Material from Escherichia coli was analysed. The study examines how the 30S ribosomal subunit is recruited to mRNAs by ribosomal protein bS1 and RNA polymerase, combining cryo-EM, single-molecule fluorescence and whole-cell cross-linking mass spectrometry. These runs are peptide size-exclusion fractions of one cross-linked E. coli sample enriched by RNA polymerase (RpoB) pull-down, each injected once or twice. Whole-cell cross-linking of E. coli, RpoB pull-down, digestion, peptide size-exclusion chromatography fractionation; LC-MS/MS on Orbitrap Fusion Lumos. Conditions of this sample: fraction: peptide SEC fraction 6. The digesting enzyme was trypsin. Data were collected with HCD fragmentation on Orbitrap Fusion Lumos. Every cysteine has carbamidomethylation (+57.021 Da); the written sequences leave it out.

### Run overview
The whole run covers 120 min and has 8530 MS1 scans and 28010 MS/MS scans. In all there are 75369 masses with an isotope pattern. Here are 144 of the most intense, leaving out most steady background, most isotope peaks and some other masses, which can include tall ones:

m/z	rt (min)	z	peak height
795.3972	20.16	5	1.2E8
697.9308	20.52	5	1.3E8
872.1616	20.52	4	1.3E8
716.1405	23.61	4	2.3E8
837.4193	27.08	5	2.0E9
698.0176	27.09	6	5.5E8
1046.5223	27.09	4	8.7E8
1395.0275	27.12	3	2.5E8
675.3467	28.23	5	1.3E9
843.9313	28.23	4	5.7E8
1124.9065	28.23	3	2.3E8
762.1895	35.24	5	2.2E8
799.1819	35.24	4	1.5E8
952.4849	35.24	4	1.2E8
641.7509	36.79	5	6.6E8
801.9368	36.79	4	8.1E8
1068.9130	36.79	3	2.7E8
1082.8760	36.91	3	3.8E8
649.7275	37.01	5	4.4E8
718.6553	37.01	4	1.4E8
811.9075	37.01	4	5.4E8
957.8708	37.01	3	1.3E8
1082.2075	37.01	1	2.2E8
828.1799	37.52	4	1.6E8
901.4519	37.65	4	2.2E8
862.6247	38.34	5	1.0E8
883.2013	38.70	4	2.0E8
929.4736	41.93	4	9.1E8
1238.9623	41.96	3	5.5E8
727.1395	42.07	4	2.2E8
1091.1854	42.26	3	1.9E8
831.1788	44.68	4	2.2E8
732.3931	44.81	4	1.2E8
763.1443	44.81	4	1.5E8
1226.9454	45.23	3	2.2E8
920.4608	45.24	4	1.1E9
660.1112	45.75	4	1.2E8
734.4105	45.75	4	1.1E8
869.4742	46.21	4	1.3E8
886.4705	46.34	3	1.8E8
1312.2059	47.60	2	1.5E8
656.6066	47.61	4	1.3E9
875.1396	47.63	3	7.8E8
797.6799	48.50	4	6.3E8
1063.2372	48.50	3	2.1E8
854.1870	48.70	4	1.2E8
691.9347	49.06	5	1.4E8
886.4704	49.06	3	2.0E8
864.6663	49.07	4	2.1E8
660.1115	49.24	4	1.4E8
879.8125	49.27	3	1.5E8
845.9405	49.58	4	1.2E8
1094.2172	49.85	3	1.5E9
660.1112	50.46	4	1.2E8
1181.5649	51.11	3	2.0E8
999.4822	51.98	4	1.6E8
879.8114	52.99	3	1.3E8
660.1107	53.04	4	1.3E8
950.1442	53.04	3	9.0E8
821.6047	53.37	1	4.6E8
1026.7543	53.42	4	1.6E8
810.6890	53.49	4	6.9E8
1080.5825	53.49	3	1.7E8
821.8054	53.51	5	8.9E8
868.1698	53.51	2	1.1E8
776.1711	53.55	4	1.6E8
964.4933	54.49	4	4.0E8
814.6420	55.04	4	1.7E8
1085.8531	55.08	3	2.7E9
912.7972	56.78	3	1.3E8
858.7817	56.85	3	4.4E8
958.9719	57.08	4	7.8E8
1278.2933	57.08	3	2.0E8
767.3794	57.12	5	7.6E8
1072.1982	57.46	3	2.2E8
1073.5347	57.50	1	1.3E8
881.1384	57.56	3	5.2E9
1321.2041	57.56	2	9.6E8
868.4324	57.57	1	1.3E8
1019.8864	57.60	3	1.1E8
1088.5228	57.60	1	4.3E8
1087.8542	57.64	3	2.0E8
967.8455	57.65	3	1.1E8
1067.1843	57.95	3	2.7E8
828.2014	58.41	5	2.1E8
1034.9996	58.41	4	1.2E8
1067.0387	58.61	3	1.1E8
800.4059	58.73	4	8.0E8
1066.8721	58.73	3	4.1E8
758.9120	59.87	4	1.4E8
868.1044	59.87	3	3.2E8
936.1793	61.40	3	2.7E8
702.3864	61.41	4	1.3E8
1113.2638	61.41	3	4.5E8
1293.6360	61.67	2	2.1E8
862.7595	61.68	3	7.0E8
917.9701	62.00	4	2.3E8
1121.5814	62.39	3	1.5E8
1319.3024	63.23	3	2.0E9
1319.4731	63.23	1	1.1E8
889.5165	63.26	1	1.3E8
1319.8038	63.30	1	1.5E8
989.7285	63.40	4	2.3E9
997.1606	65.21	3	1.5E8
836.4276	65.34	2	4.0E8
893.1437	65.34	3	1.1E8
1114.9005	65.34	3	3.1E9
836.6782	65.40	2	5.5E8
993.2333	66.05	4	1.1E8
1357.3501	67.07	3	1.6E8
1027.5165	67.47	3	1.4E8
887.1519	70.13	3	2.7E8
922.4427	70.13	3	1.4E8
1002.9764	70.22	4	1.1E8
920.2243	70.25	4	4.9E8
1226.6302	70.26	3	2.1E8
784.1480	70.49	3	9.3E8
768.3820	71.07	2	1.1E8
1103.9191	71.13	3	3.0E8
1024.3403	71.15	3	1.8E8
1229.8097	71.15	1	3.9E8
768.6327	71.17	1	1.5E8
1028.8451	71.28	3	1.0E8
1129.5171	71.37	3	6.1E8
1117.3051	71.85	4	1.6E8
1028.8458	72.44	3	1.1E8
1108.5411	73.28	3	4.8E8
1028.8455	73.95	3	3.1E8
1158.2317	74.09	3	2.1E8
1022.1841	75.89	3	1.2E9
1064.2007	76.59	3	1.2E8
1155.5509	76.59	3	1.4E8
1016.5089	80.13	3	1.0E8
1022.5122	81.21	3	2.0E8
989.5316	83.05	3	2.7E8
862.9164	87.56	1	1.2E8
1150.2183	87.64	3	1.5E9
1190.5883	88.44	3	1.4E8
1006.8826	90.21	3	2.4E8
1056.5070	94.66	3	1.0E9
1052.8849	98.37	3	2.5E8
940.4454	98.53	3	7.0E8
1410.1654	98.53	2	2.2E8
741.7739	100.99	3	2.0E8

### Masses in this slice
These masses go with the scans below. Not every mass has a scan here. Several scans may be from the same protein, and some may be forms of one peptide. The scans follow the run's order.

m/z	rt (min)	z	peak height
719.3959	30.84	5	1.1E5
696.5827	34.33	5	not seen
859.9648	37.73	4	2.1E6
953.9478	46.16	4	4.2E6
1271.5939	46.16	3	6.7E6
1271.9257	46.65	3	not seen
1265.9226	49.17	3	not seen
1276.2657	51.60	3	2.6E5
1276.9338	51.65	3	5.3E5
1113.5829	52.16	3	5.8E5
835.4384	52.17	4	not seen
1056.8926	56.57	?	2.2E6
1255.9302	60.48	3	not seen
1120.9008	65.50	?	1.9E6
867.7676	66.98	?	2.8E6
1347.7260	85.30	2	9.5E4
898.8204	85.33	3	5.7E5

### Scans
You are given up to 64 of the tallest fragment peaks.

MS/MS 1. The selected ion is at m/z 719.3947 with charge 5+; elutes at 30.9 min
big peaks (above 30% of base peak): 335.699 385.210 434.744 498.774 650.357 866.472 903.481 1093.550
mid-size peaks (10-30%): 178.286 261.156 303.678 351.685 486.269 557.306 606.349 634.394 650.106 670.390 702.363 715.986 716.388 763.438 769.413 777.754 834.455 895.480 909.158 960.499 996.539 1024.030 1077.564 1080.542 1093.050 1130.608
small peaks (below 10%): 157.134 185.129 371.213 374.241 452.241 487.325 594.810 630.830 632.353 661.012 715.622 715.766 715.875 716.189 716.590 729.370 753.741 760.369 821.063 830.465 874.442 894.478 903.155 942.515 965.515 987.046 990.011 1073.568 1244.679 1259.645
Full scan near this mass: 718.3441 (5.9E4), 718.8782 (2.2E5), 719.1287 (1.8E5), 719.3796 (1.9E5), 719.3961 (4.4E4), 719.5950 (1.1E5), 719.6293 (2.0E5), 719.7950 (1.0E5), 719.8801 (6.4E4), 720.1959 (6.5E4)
Peptide call: RHALQYVQPGLALVGDAAHTIHPLAGQGVNLGYR, 90%
Source protein: 3-demethoxyubiquinol 3-hydroxylase (ubiF, P75728)
Peak labels: y12 (1244.679) | y20++ (1024.030) | y21++ (1073.568) | y22+++ (753.741) | y26+++ (866.472) | y27+++ (909.158) | b5 (606.349) | b5++ (303.678) | b6 (769.413) | b6++ (385.210) | b7++ (434.744) | b8 (996.539) | b8++ (498.774) | b11++ (632.353) | y11-NH3 (1130.608) | precursor-NH3^5 (715.986) | precursor-NH3^5 isotope (716.189) | precursor-NH3^5 2nd isotope (716.388) | precursor-NH3^5 3rd isotope (716.590)

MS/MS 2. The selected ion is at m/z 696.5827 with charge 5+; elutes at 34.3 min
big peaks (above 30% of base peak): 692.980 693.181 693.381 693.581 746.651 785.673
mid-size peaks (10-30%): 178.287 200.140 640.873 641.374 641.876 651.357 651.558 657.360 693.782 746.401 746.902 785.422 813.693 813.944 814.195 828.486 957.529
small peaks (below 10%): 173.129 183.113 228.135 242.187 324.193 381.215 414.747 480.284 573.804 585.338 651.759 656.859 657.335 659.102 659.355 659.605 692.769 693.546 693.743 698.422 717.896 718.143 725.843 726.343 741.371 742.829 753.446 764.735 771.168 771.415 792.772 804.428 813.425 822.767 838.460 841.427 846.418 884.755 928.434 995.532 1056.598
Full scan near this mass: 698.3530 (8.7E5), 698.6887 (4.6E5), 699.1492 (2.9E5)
Peptide call: QVIGVDINQHAVDTINRGEIHIVEPDLASVVK, 60%
Source protein: UDP-N-acetyl-D-mannosamine dehydrogenase (wecC, P67066), if the peptide is right
Peak labels: y3++ (173.129) | y8 (828.486) | y8++ (414.747) | y9 (957.529) | y10 (1056.598) | b2 (228.135) | b3-NH3 (324.193) | b4-NH3 (381.215) | b5-NH3 (480.284) | a2 (200.140) | precursor-H2O^5 (692.980) | precursor-NH3^5 (693.181) | precursor-NH3^5 isotope (693.381) | precursor-NH3^5 2nd isotope (693.581) | precursor-NH3^5 3rd isotope (693.782)

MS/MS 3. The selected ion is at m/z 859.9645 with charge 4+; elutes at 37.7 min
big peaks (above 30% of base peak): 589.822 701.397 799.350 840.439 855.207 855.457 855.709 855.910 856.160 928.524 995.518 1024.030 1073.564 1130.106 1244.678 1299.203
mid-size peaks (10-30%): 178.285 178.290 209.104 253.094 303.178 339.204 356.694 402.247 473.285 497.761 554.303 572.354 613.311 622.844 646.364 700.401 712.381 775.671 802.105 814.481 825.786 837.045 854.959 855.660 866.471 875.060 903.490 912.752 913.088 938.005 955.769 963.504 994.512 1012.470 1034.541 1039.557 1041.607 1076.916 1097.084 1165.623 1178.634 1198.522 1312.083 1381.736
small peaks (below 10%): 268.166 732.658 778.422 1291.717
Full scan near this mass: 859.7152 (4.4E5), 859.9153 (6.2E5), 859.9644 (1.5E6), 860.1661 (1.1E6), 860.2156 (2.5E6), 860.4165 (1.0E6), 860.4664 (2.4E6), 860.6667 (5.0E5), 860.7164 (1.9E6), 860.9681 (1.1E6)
Relative to scan 1, the neutral mass is about 156.11 Da lighter. The peaks in common include that scan's y12, y20++, y21++ and y26+++. Moved by the same mass, divided by the ion's charge: scan 1's b6 to 613.311 (b5 here), b7++ to 356.694 (b6++ here), b8 to 840.439 (b7 here), b11++ to 554.303 (b10++ here).
Peptide call: HALQYVQPGLALVGDAAHTIHPLAGQGVNLGYR, 99%
Source protein: 3-demethoxyubiquinol 3-hydroxylase (ubiF, P75728)
Peak labels: y7 (778.422) | y9 (963.504) | y10 (1034.541) | y12 (1244.678) | y12++ (622.844) | y13 (1381.736) | y18++ (938.005) | y19++ (995.518) | y20++ (1024.030) | y21++ (1073.564) | y22++ (1130.106) | y23++ (1165.623) | y26++ (1299.203) | y26+++ (866.471) | y31+++ (1076.916) | b2 (209.104) | b5 (613.311) | b6 (712.381) | b6++ (356.694) | b7 (840.439) | b9 (994.512) | b9++ (497.761) | b10++ (554.303) | b11 (1178.634) | b11++ (589.822) | b12 (1291.717) | b12++ (646.364) | b21++ (1097.084) | precursor-H2O++++ (855.457) | precursor-NH3++++ (855.709) | internal-PGL (268.166) | internal-PGLA (339.204)

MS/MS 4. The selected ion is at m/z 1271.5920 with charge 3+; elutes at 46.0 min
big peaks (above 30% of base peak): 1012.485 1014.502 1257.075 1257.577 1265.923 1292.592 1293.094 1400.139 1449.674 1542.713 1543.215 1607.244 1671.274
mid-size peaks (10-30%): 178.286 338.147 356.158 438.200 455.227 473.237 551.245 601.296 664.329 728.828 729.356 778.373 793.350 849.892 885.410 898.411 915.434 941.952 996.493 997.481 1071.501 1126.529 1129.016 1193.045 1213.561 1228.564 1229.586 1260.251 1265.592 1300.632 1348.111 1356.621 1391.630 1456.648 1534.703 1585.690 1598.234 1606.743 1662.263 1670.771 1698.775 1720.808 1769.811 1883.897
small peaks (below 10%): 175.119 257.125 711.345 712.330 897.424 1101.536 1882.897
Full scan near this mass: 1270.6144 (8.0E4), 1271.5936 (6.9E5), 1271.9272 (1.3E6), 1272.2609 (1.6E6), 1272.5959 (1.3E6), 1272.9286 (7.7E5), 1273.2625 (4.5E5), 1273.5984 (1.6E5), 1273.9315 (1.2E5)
Peptide call: NGTTVQQWVSQAGAQDCVLALENESNPHNLGGMMR, 99%
Source protein: Uncharacterized tRNA/rRNA methyltransferase YfiF (yfiF, P0AGJ6)
Peak labels: y1 (175.119) | y5 (551.245) | y6 (664.329) | y7 (778.373) | y9 (1012.485) | y10 (1126.529) | y11 (1213.561) | y13 (1456.648) | y13++ (728.828) | y14 (1585.690) | y14++ (793.350) | y15 (1698.775) | y15++ (849.892) | y16 (1769.811) | y16++ (885.410) | y17 (1882.897) | y17++ (941.952) | y19++ (1071.501) | y20++ (1129.016) | y21++ (1193.045) | y22++ (1228.564) | y23++ (1257.075) | y24++ (1292.592) | y25++ (1356.621) | y26++ (1400.139) | y27++ (1449.674) | y28++ (1542.713) | y29++ (1606.743) | y30++ (1670.771) | b5 (473.237) | b6 (601.296) | b7 (729.356) | b8 (915.434) | b9 (1014.502) | b10 (1101.536) | b11 (1229.586) | b12 (1300.632) | y25-NH3++ (1348.111) | y26-NH3++ (1391.630) | y29-NH3++ (1598.234) | y30-NH3++ (1662.263) | b4-H2O (356.158) | b5-H2O (455.227) | b7-H2O (711.345) | b7-NH3 (712.330) | b8-H2O (897.424) | b8-NH3 (898.411) | b9-H2O (996.493) | b9-NH3 (997.481) | precursor-H2O+++ (1265.592) | precursor-NH3+++ (1265.923) | internal-QQ (257.125) | y23++ isotope (1257.577) | y24++ isotope (1293.094) | y28++ isotope (1543.215) | y29++ isotope (1607.244) | y30++ isotope (1671.274) | y17 isotope (1883.897)

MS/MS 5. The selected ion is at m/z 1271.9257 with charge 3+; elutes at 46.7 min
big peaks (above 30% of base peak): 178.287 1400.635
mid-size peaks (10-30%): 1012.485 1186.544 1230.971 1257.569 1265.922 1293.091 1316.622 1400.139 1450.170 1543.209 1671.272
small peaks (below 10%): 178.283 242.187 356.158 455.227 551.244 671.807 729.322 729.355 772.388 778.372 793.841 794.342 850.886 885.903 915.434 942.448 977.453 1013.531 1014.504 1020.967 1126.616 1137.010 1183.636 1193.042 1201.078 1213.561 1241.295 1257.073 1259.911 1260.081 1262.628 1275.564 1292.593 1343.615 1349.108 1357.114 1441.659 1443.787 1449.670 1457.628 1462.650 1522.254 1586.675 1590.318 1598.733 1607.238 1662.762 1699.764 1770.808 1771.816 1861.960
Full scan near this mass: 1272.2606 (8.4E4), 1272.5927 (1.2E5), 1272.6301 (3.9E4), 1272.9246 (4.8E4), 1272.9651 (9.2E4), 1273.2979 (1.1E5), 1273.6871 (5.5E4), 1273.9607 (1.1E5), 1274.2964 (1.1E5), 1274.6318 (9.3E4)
Relative to scan 4, the neutral mass is about 1.00 Da heavier. Recurring here: scan 4's b7, b8, b9, y5, y7, y9 and y11. Moved by the same mass, divided by the ion's charge: that scan's y13 to 1457.628, y13++ to 729.322, y14 to 1586.675, y14++ to 793.841, y15 to 1699.764.
Peptide call: NGTTVQQWVSQAGAQDCVLALEN[Deamidated]ESNPHNLGGMMR, 95%
Source protein: Uncharacterized tRNA/rRNA methyltransferase YfiF (yfiF, P0AGJ6)
Peak labels: y5 (551.244) | y7 (778.372) | y9 (1012.485) | y11 (1213.561) | y12++ (671.807) | y13 (1457.628) | y13++ (729.322) | y14 (1586.675) | y14++ (793.841) | y15 (1699.764) | y16 (1770.808) | y16++ (885.903) | y17++ (942.448) | y23++ (1257.569) | y24++ (1293.091) | y25++ (1357.114) | y26++ (1400.635) | y27++ (1450.170) | y28++ (1543.209) | y29++ (1607.238) | y30++ (1671.272) | b7 (729.355) | b8 (915.434) | b9 (1014.504) | y27-NH3++ (1441.659) | y29-NH3++ (1598.733) | y30-NH3++ (1662.762) | b4-H2O (356.158) | b5-H2O (455.227) | precursor-H2O+++ (1265.922) | y14++ isotope (794.342) | y16 isotope (1771.816)

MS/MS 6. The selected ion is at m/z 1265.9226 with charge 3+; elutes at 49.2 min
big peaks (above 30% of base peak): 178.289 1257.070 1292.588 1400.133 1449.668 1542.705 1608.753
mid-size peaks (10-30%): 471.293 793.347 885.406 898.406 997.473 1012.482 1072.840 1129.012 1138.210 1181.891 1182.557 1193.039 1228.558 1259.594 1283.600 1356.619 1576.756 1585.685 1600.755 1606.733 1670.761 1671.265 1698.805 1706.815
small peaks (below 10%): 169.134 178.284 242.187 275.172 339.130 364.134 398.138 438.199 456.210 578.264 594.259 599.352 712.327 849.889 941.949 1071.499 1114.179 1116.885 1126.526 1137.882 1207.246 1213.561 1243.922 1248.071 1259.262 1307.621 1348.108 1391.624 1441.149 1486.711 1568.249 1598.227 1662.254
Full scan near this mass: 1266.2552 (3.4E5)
Against scan 4, the neutral mass is about 17.01 Da lighter. The peaks in common include scan 4's y23++, y24++, y25++, y26++, y27++, y28++, y29++ and y30++. Moved by the same mass: scan 4's b8 to 898.406, b9 to 997.473, b12 to 1283.600.
Peptide call: N[Ammonia-loss]GTTVQQWVSQAGAQDCVLALENESNPHNLGGMMR, 70%
Source protein: Uncharacterized tRNA/rRNA methyltransferase YfiF (yfiF, P0AGJ6), if the peptide is right
Peak labels: y9 (1012.482) | y10 (1126.526) | y11 (1213.561) | y14 (1585.685) | y14++ (793.347) | y15++ (849.889) | y16++ (885.406) | y17++ (941.949) | y19++ (1071.499) | y20++ (1129.012) | y21++ (1193.039) | y22++ (1228.558) | y23++ (1257.070) | y24++ (1292.588) | y25++ (1356.619) | y26++ (1400.133) | y27++ (1449.668) | y28++ (1542.705) | y29++ (1606.733) | y30++ (1670.761) | b5 (456.210) | b7 (712.327) | b8 (898.406) | b9 (997.473) | b12 (1283.600) | y23-H2O++ (1248.071) | y25-NH3++ (1348.108) | y26-NH3++ (1391.624) | y27-NH3++ (1441.149) | y29-NH3++ (1598.227) | y30-NH3++ (1662.254) | b4-H2O (339.130) | b5-H2O (438.199) | b32-H2O++ (1671.265)

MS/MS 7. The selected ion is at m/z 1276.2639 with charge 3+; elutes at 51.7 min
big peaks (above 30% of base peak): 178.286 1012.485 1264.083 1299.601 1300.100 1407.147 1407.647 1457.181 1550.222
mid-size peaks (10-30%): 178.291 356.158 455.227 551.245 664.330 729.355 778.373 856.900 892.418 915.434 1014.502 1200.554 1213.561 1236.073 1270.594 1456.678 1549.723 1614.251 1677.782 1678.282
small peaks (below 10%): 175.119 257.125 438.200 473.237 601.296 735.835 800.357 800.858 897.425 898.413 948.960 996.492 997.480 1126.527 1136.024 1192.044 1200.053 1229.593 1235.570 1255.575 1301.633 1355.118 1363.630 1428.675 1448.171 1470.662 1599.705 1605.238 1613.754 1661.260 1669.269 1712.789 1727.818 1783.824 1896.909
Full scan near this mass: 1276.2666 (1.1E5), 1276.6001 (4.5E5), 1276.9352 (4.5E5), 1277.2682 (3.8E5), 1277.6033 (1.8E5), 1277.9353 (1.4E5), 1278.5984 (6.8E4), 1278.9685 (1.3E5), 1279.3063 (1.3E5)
Against scan 4, the neutral mass is about 14.02 Da heavier. Recurring here: scan 4's b11, y1, y5, y6, y7, y9, y10 and y11. Moved by the same mass, divided by the ion's charge: that scan's y13 to 1470.662, y13++ to 735.835, y14 to 1599.705, y14++ to 800.357, y15 to 1712.789.
Peptide call: NGTTVQQWVSQAGAQDCVLALENE[Methyl]SNPHNLGGMMR, 85%
Source protein: Uncharacterized tRNA/rRNA methyltransferase YfiF (yfiF, P0AGJ6)
Peak labels: y1 (175.119) | y5 (551.245) | y6 (664.330) | y7 (778.373) | y9 (1012.485) | y10 (1126.527) | y11 (1213.561) | y13 (1470.662) | y13++ (735.835) | y14 (1599.705) | y14++ (800.357) | y15 (1712.789) | y15++ (856.900) | y16 (1783.824) | y16++ (892.418) | y17 (1896.909) | y17++ (948.960) | y20++ (1136.024) | y21++ (1200.053) | y22++ (1235.570) | y23++ (1264.083) | y24++ (1299.601) | y25++ (1363.630) | y26++ (1407.147) | y27++ (1456.678) | y28++ (1549.723) | y29++ (1613.754) | y30++ (1677.782) | b5 (473.237) | b6 (601.296) | b7 (729.355) | b8 (915.434) | b9 (1014.502) | b11 (1229.593) | y23-NH3++ (1255.575) | y25-NH3++ (1355.118) | y27-NH3++ (1448.171) | y29-NH3++ (1605.238) | y30-NH3++ (1669.269) | b4-H2O (356.158) | b5-H2O (455.227) | b8-H2O (897.425) | b8-NH3 (898.413) | b9-H2O (996.492) | b9-NH3 (997.480) | precursor-NH3+++ (1270.594) | internal-QQ (257.125) | y14++ isotope (800.858) | y21++ isotope (1200.554) | y22++ isotope (1236.073) | y24++ isotope (1300.100) | y26++ isotope (1407.647) | y27++ isotope (1457.181) | y28++ isotope (1550.222) | y29++ isotope (1614.251) | y30++ isotope (1678.282)

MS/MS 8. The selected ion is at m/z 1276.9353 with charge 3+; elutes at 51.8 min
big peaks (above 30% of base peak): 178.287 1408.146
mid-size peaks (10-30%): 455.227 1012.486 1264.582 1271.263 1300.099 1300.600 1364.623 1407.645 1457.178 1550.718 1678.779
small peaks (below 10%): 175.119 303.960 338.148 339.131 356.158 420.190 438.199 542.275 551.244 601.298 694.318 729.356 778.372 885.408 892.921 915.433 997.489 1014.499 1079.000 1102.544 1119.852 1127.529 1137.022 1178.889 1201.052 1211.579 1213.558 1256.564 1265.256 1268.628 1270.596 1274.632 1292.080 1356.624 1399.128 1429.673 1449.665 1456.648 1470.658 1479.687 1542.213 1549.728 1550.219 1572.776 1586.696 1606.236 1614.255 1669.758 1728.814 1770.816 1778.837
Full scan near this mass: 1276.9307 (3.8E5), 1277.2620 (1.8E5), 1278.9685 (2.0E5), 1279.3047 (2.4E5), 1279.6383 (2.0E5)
Peptide call: NGTTVQQW[Oxidation]VSQAGAQDCVLALENESNPHNLGGMMR, 40% or NGTTVQQWVSQAGAQDCVLALENESNPHNLGGM[Oxidation]MR, 20% or NGTTVQQWVSQAGAQDCVLALENESNPHNLGGMM[Oxidation]R, 20% or NGTTVQQWVSQAGAQDCVLALENESNPH[Oxidation]NLGGMMR, 5%
Positional isomers that this scan does not fully resolve.
Source protein: Uncharacterized tRNA/rRNA methyltransferase YfiF (yfiF, P0AGJ6)
Peak labels under the best match: y1 (175.119) | y5 (551.244) | y7 (778.372) | y8 (915.433) | y9 (1012.486) | y11 (1213.558) | y13 (1456.648) | y16++ (885.408) | y25++ (1356.624) | y27++ (1449.665) | y28++ (1550.718) | y30++ (1678.779) | y32++ (1778.837) | b6 (601.298) | b7 (729.356) | y28-NH3++ (1542.213) | y29-NH3++ (1606.236) | b4-H2O (356.158) | b5-H2O (455.227) | b16-H2O (1669.758) | precursor-NH3+++ (1271.263)

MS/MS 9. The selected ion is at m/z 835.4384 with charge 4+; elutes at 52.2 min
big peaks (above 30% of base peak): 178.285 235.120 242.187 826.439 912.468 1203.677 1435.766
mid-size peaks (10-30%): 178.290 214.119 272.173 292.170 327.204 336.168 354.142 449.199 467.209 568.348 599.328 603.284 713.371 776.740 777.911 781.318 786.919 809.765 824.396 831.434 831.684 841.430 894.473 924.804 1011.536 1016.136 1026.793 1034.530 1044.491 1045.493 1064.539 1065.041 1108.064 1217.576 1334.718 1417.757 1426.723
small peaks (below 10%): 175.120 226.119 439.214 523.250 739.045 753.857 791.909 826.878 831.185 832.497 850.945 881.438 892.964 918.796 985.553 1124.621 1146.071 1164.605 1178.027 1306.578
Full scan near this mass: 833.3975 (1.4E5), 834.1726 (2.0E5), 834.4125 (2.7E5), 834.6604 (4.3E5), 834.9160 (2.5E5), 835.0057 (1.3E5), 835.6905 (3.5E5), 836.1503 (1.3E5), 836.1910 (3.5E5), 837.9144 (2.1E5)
Peptide call: VNILQPGPGVGGHCIAVDPWFIVAQNPQQAR, 90%
Source protein: UDP-N-acetyl-D-mannosamine dehydrogenase (wecC, P67066)
Peak labels: y1 (175.120) | y5 (599.328) | y6 (713.371) | y7 (841.430) | y8 (912.468) | y9 (1011.536) | y10 (1124.621) | y13++ (777.911) | b2 (214.119) | b3 (327.204) | b5 (568.348) | b18++ (892.964) | b20++ (1034.530) | b21++ (1108.064) | b22++ (1164.605) | y7-NH3 (824.396) | b17-H2O++ (826.439) | precursor-NH3++++ (831.185) | precursor-NH3++++ isotope (831.434) | precursor-NH3++++ 2nd isotope (831.684)

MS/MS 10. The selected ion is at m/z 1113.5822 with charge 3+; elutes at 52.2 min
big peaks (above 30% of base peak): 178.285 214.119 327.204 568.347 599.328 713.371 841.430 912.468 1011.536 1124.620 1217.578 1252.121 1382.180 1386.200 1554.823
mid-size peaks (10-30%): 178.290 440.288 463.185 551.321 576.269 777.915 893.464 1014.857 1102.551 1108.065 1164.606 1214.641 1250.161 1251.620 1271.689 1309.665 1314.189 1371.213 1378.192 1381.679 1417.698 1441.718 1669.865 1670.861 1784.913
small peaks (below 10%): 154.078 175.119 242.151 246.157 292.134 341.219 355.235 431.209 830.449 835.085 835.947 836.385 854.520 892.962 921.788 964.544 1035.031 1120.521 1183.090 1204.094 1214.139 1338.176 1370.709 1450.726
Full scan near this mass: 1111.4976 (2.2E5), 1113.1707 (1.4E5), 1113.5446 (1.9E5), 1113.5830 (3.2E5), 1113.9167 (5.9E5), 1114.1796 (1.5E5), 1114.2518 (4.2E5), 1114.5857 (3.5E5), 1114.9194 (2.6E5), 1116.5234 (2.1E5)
Same neutral mass as scan 9, at another charge and at about the same time. The peaks in common include scan 9's y1, y5, y6, y7, y8, y9, y10 and y13++.
Peptide call: VNILQPGPGVGGHCIAVDPWFIVAQNPQQAR, 99%
Source protein: UDP-N-acetyl-D-mannosamine dehydrogenase (wecC, P67066)
Peak labels: y1 (175.119) | y2 (246.157) | y5 (599.328) | y6 (713.371) | y7 (841.430) | y8 (912.468) | y9 (1011.536) | y10 (1124.620) | y11 (1271.689) | y13 (1554.823) | y13++ (777.915) | y26++ (1386.200) | b2 (214.119) | b3 (327.204) | b4 (440.288) | b5 (568.347) | b18 (1784.913) | b18++ (892.962) | b21++ (1108.065) | b22++ (1164.606) | b23++ (1214.139) | b26++ (1370.709) | y23-H2O++ (1251.620) | y23-NH3++ (1252.121) | y27-NH3++ (1441.718) | b5-NH3 (551.321) | precursor++ (1669.865) | internal-LQ (242.151) | internal-NIL (341.219) | internal-ILQ (355.235) | internal-PWF (431.209) | b18++ isotope (893.464) | b23++ isotope (1214.641) | b26++ isotope (1371.213)

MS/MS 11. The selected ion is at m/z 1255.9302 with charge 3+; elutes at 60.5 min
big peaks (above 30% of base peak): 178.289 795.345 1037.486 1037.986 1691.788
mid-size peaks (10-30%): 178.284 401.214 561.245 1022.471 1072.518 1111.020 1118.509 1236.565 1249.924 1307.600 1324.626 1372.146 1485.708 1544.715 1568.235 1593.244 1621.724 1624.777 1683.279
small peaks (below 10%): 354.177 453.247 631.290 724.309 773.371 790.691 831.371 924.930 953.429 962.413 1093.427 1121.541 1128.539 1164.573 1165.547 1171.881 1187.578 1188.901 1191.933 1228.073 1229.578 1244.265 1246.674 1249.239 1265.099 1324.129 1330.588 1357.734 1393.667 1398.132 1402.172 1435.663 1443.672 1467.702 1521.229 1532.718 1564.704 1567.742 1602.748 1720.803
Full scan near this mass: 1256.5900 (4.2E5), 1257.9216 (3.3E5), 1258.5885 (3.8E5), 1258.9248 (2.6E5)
Peptide call: MAEWLAEMRPDLTFPQQVGEQADVNIAYCPER at M+1, 99%
Source protein: UDP-N-acetyl-D-mannosamine dehydrogenase (wecC, P67066)
Peak labels: y3 (401.214) | y4 (561.245) | y5 (724.309) | y6 (795.345) | y8 (1022.471) | y9 (1121.541) | y10 (1236.565) | y11 (1307.600) | y12 (1435.663) | y13 (1564.704) | y14 (1621.724) | y15 (1720.803) | y16++ (924.930) | y18++ (1037.486) | y19++ (1111.020) | y23++ (1324.129) | y24++ (1402.172) | y25++ (1467.702) | y27++ (1567.742) | b5 (631.290) | b7 (831.371) | b8 (962.413) | b9 (1118.509) | b11 (1330.588) | b12 (1443.672) | b13 (1544.715) | b14 (1691.788) | b18++ (1072.518) | b20++ (1165.547) | b21++ (1229.578) | b22++ (1265.099) | b24++ (1372.146) | b26++ (1485.708) | b27++ (1521.229) | b28++ (1602.748) | y24-NH3++ (1393.667) | internal-PQQ (354.177) | internal-PQQV (453.247) | y18++ isotope (1037.986) | y23++ isotope (1324.626) | y27++ isotope (1568.235)

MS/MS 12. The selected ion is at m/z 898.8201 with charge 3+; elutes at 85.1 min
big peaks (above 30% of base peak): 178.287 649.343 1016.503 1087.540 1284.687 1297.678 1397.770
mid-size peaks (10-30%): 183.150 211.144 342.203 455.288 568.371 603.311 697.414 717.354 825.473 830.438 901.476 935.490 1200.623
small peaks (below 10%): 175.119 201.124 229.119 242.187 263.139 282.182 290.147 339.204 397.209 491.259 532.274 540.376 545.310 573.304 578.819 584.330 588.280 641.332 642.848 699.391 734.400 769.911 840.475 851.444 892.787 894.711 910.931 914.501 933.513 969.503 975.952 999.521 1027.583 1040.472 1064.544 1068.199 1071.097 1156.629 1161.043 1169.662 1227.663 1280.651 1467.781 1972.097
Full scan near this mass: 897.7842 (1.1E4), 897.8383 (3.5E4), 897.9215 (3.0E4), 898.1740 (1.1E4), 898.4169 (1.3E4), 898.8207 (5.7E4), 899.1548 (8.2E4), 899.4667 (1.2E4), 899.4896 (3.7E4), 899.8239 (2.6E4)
Peptide call: IDILLEQPAYAGLPIADALNAELDR, 99%
Source protein: Regulator of nucleoside diphosphate kinase (rnk, P0AFW6)
Peak labels: y1 (175.119) | y2 (290.147) | y4 (532.274) | y5 (603.311) | y6 (717.354) | y7 (830.438) | y8 (901.476) | y9 (1016.503) | y10 (1087.540) | y11 (1200.623) | y12 (1297.678) | y12++ (649.343) | y14 (1467.781) | y14++ (734.400) | y15++ (769.911) | y16++ (851.444) | y18++ (935.490) | y19++ (999.521) | b2 (229.119) | b3 (342.203) | b4 (455.288) | b5 (568.371) | b6 (697.414) | b7 (825.473) | b10 (1156.629) | b11 (1227.663) | b12 (1284.687) | b13 (1397.770) | y12-NH3 (1280.651) | a2 (201.124) | a5 (540.376) | internal-LP-CO (183.150) | internal-LP (211.144) | internal-PIA (282.182) | internal-AGLP (339.204) | internal-PIAD (397.209) | internal-PAYAGL (573.304)

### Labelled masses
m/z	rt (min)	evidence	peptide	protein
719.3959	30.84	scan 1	RHALQYVQPGLALVGDAAHTIHPLAGQGVNLGYR	ubiF
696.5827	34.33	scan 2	QVIGVDINQHAVDTINRGEIHIVEPDLASVVK (uncertain)	wecC, if the peptide is right
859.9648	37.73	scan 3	HALQYVQPGLALVGDAAHTIHPLAGQGVNLGYR	ubiF
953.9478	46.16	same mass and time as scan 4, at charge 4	NGTTVQQWVSQAGAQDCVLALENESNPHNLGGMMR	yfiF
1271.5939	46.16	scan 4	NGTTVQQWVSQAGAQDCVLALENESNPHNLGGMMR	yfiF
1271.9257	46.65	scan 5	NGTTVQQWVSQAGAQDCVLALEN[Deamidated]ESNPHNLGGMMR	yfiF
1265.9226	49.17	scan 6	N[Ammonia-loss]GTTVQQWVSQAGAQDCVLALENESNPHNLGGMMR (uncertain)	yfiF, if the peptide is right
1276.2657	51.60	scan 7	NGTTVQQWVSQAGAQDCVLALENE[Methyl]SNPHNLGGMMR	yfiF
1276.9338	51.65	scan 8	NGTTVQQW[Oxidation]VSQAGAQDCVLALENESNPHNLGGMMR (site uncertain)	yfiF
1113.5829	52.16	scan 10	VNILQPGPGVGGHCIAVDPWFIVAQNPQQAR	wecC
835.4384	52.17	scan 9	VNILQPGPGVGGHCIAVDPWFIVAQNPQQAR	wecC
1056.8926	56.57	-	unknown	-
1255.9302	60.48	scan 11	MAEWLAEMRPDLTFPQQVGEQADVNIAYCPER at M+1	wecC
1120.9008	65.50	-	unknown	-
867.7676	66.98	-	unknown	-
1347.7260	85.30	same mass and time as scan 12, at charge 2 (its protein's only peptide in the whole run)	IDILLEQPAYAGLPIADALNAELDR	rnk (rests on one peptide)
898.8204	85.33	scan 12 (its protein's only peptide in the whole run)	IDILLEQPAYAGLPIADALNAELDR	rnk (rests on one peptide)

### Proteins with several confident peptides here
- Scans 1 and 3: 2 peptides of 3-demethoxyubiquinol 3-hydroxylase (ubiF, P75728). These scans cover residues 273-306 of its 391 residues.
- Scans 9, 10 and 11: 2 peptides of UDP-N-acetyl-D-mannosamine dehydrogenase (wecC, P67066). These scans cover residues 129-160 and 253-283 of its 420 residues. Scan 2 may belong here too.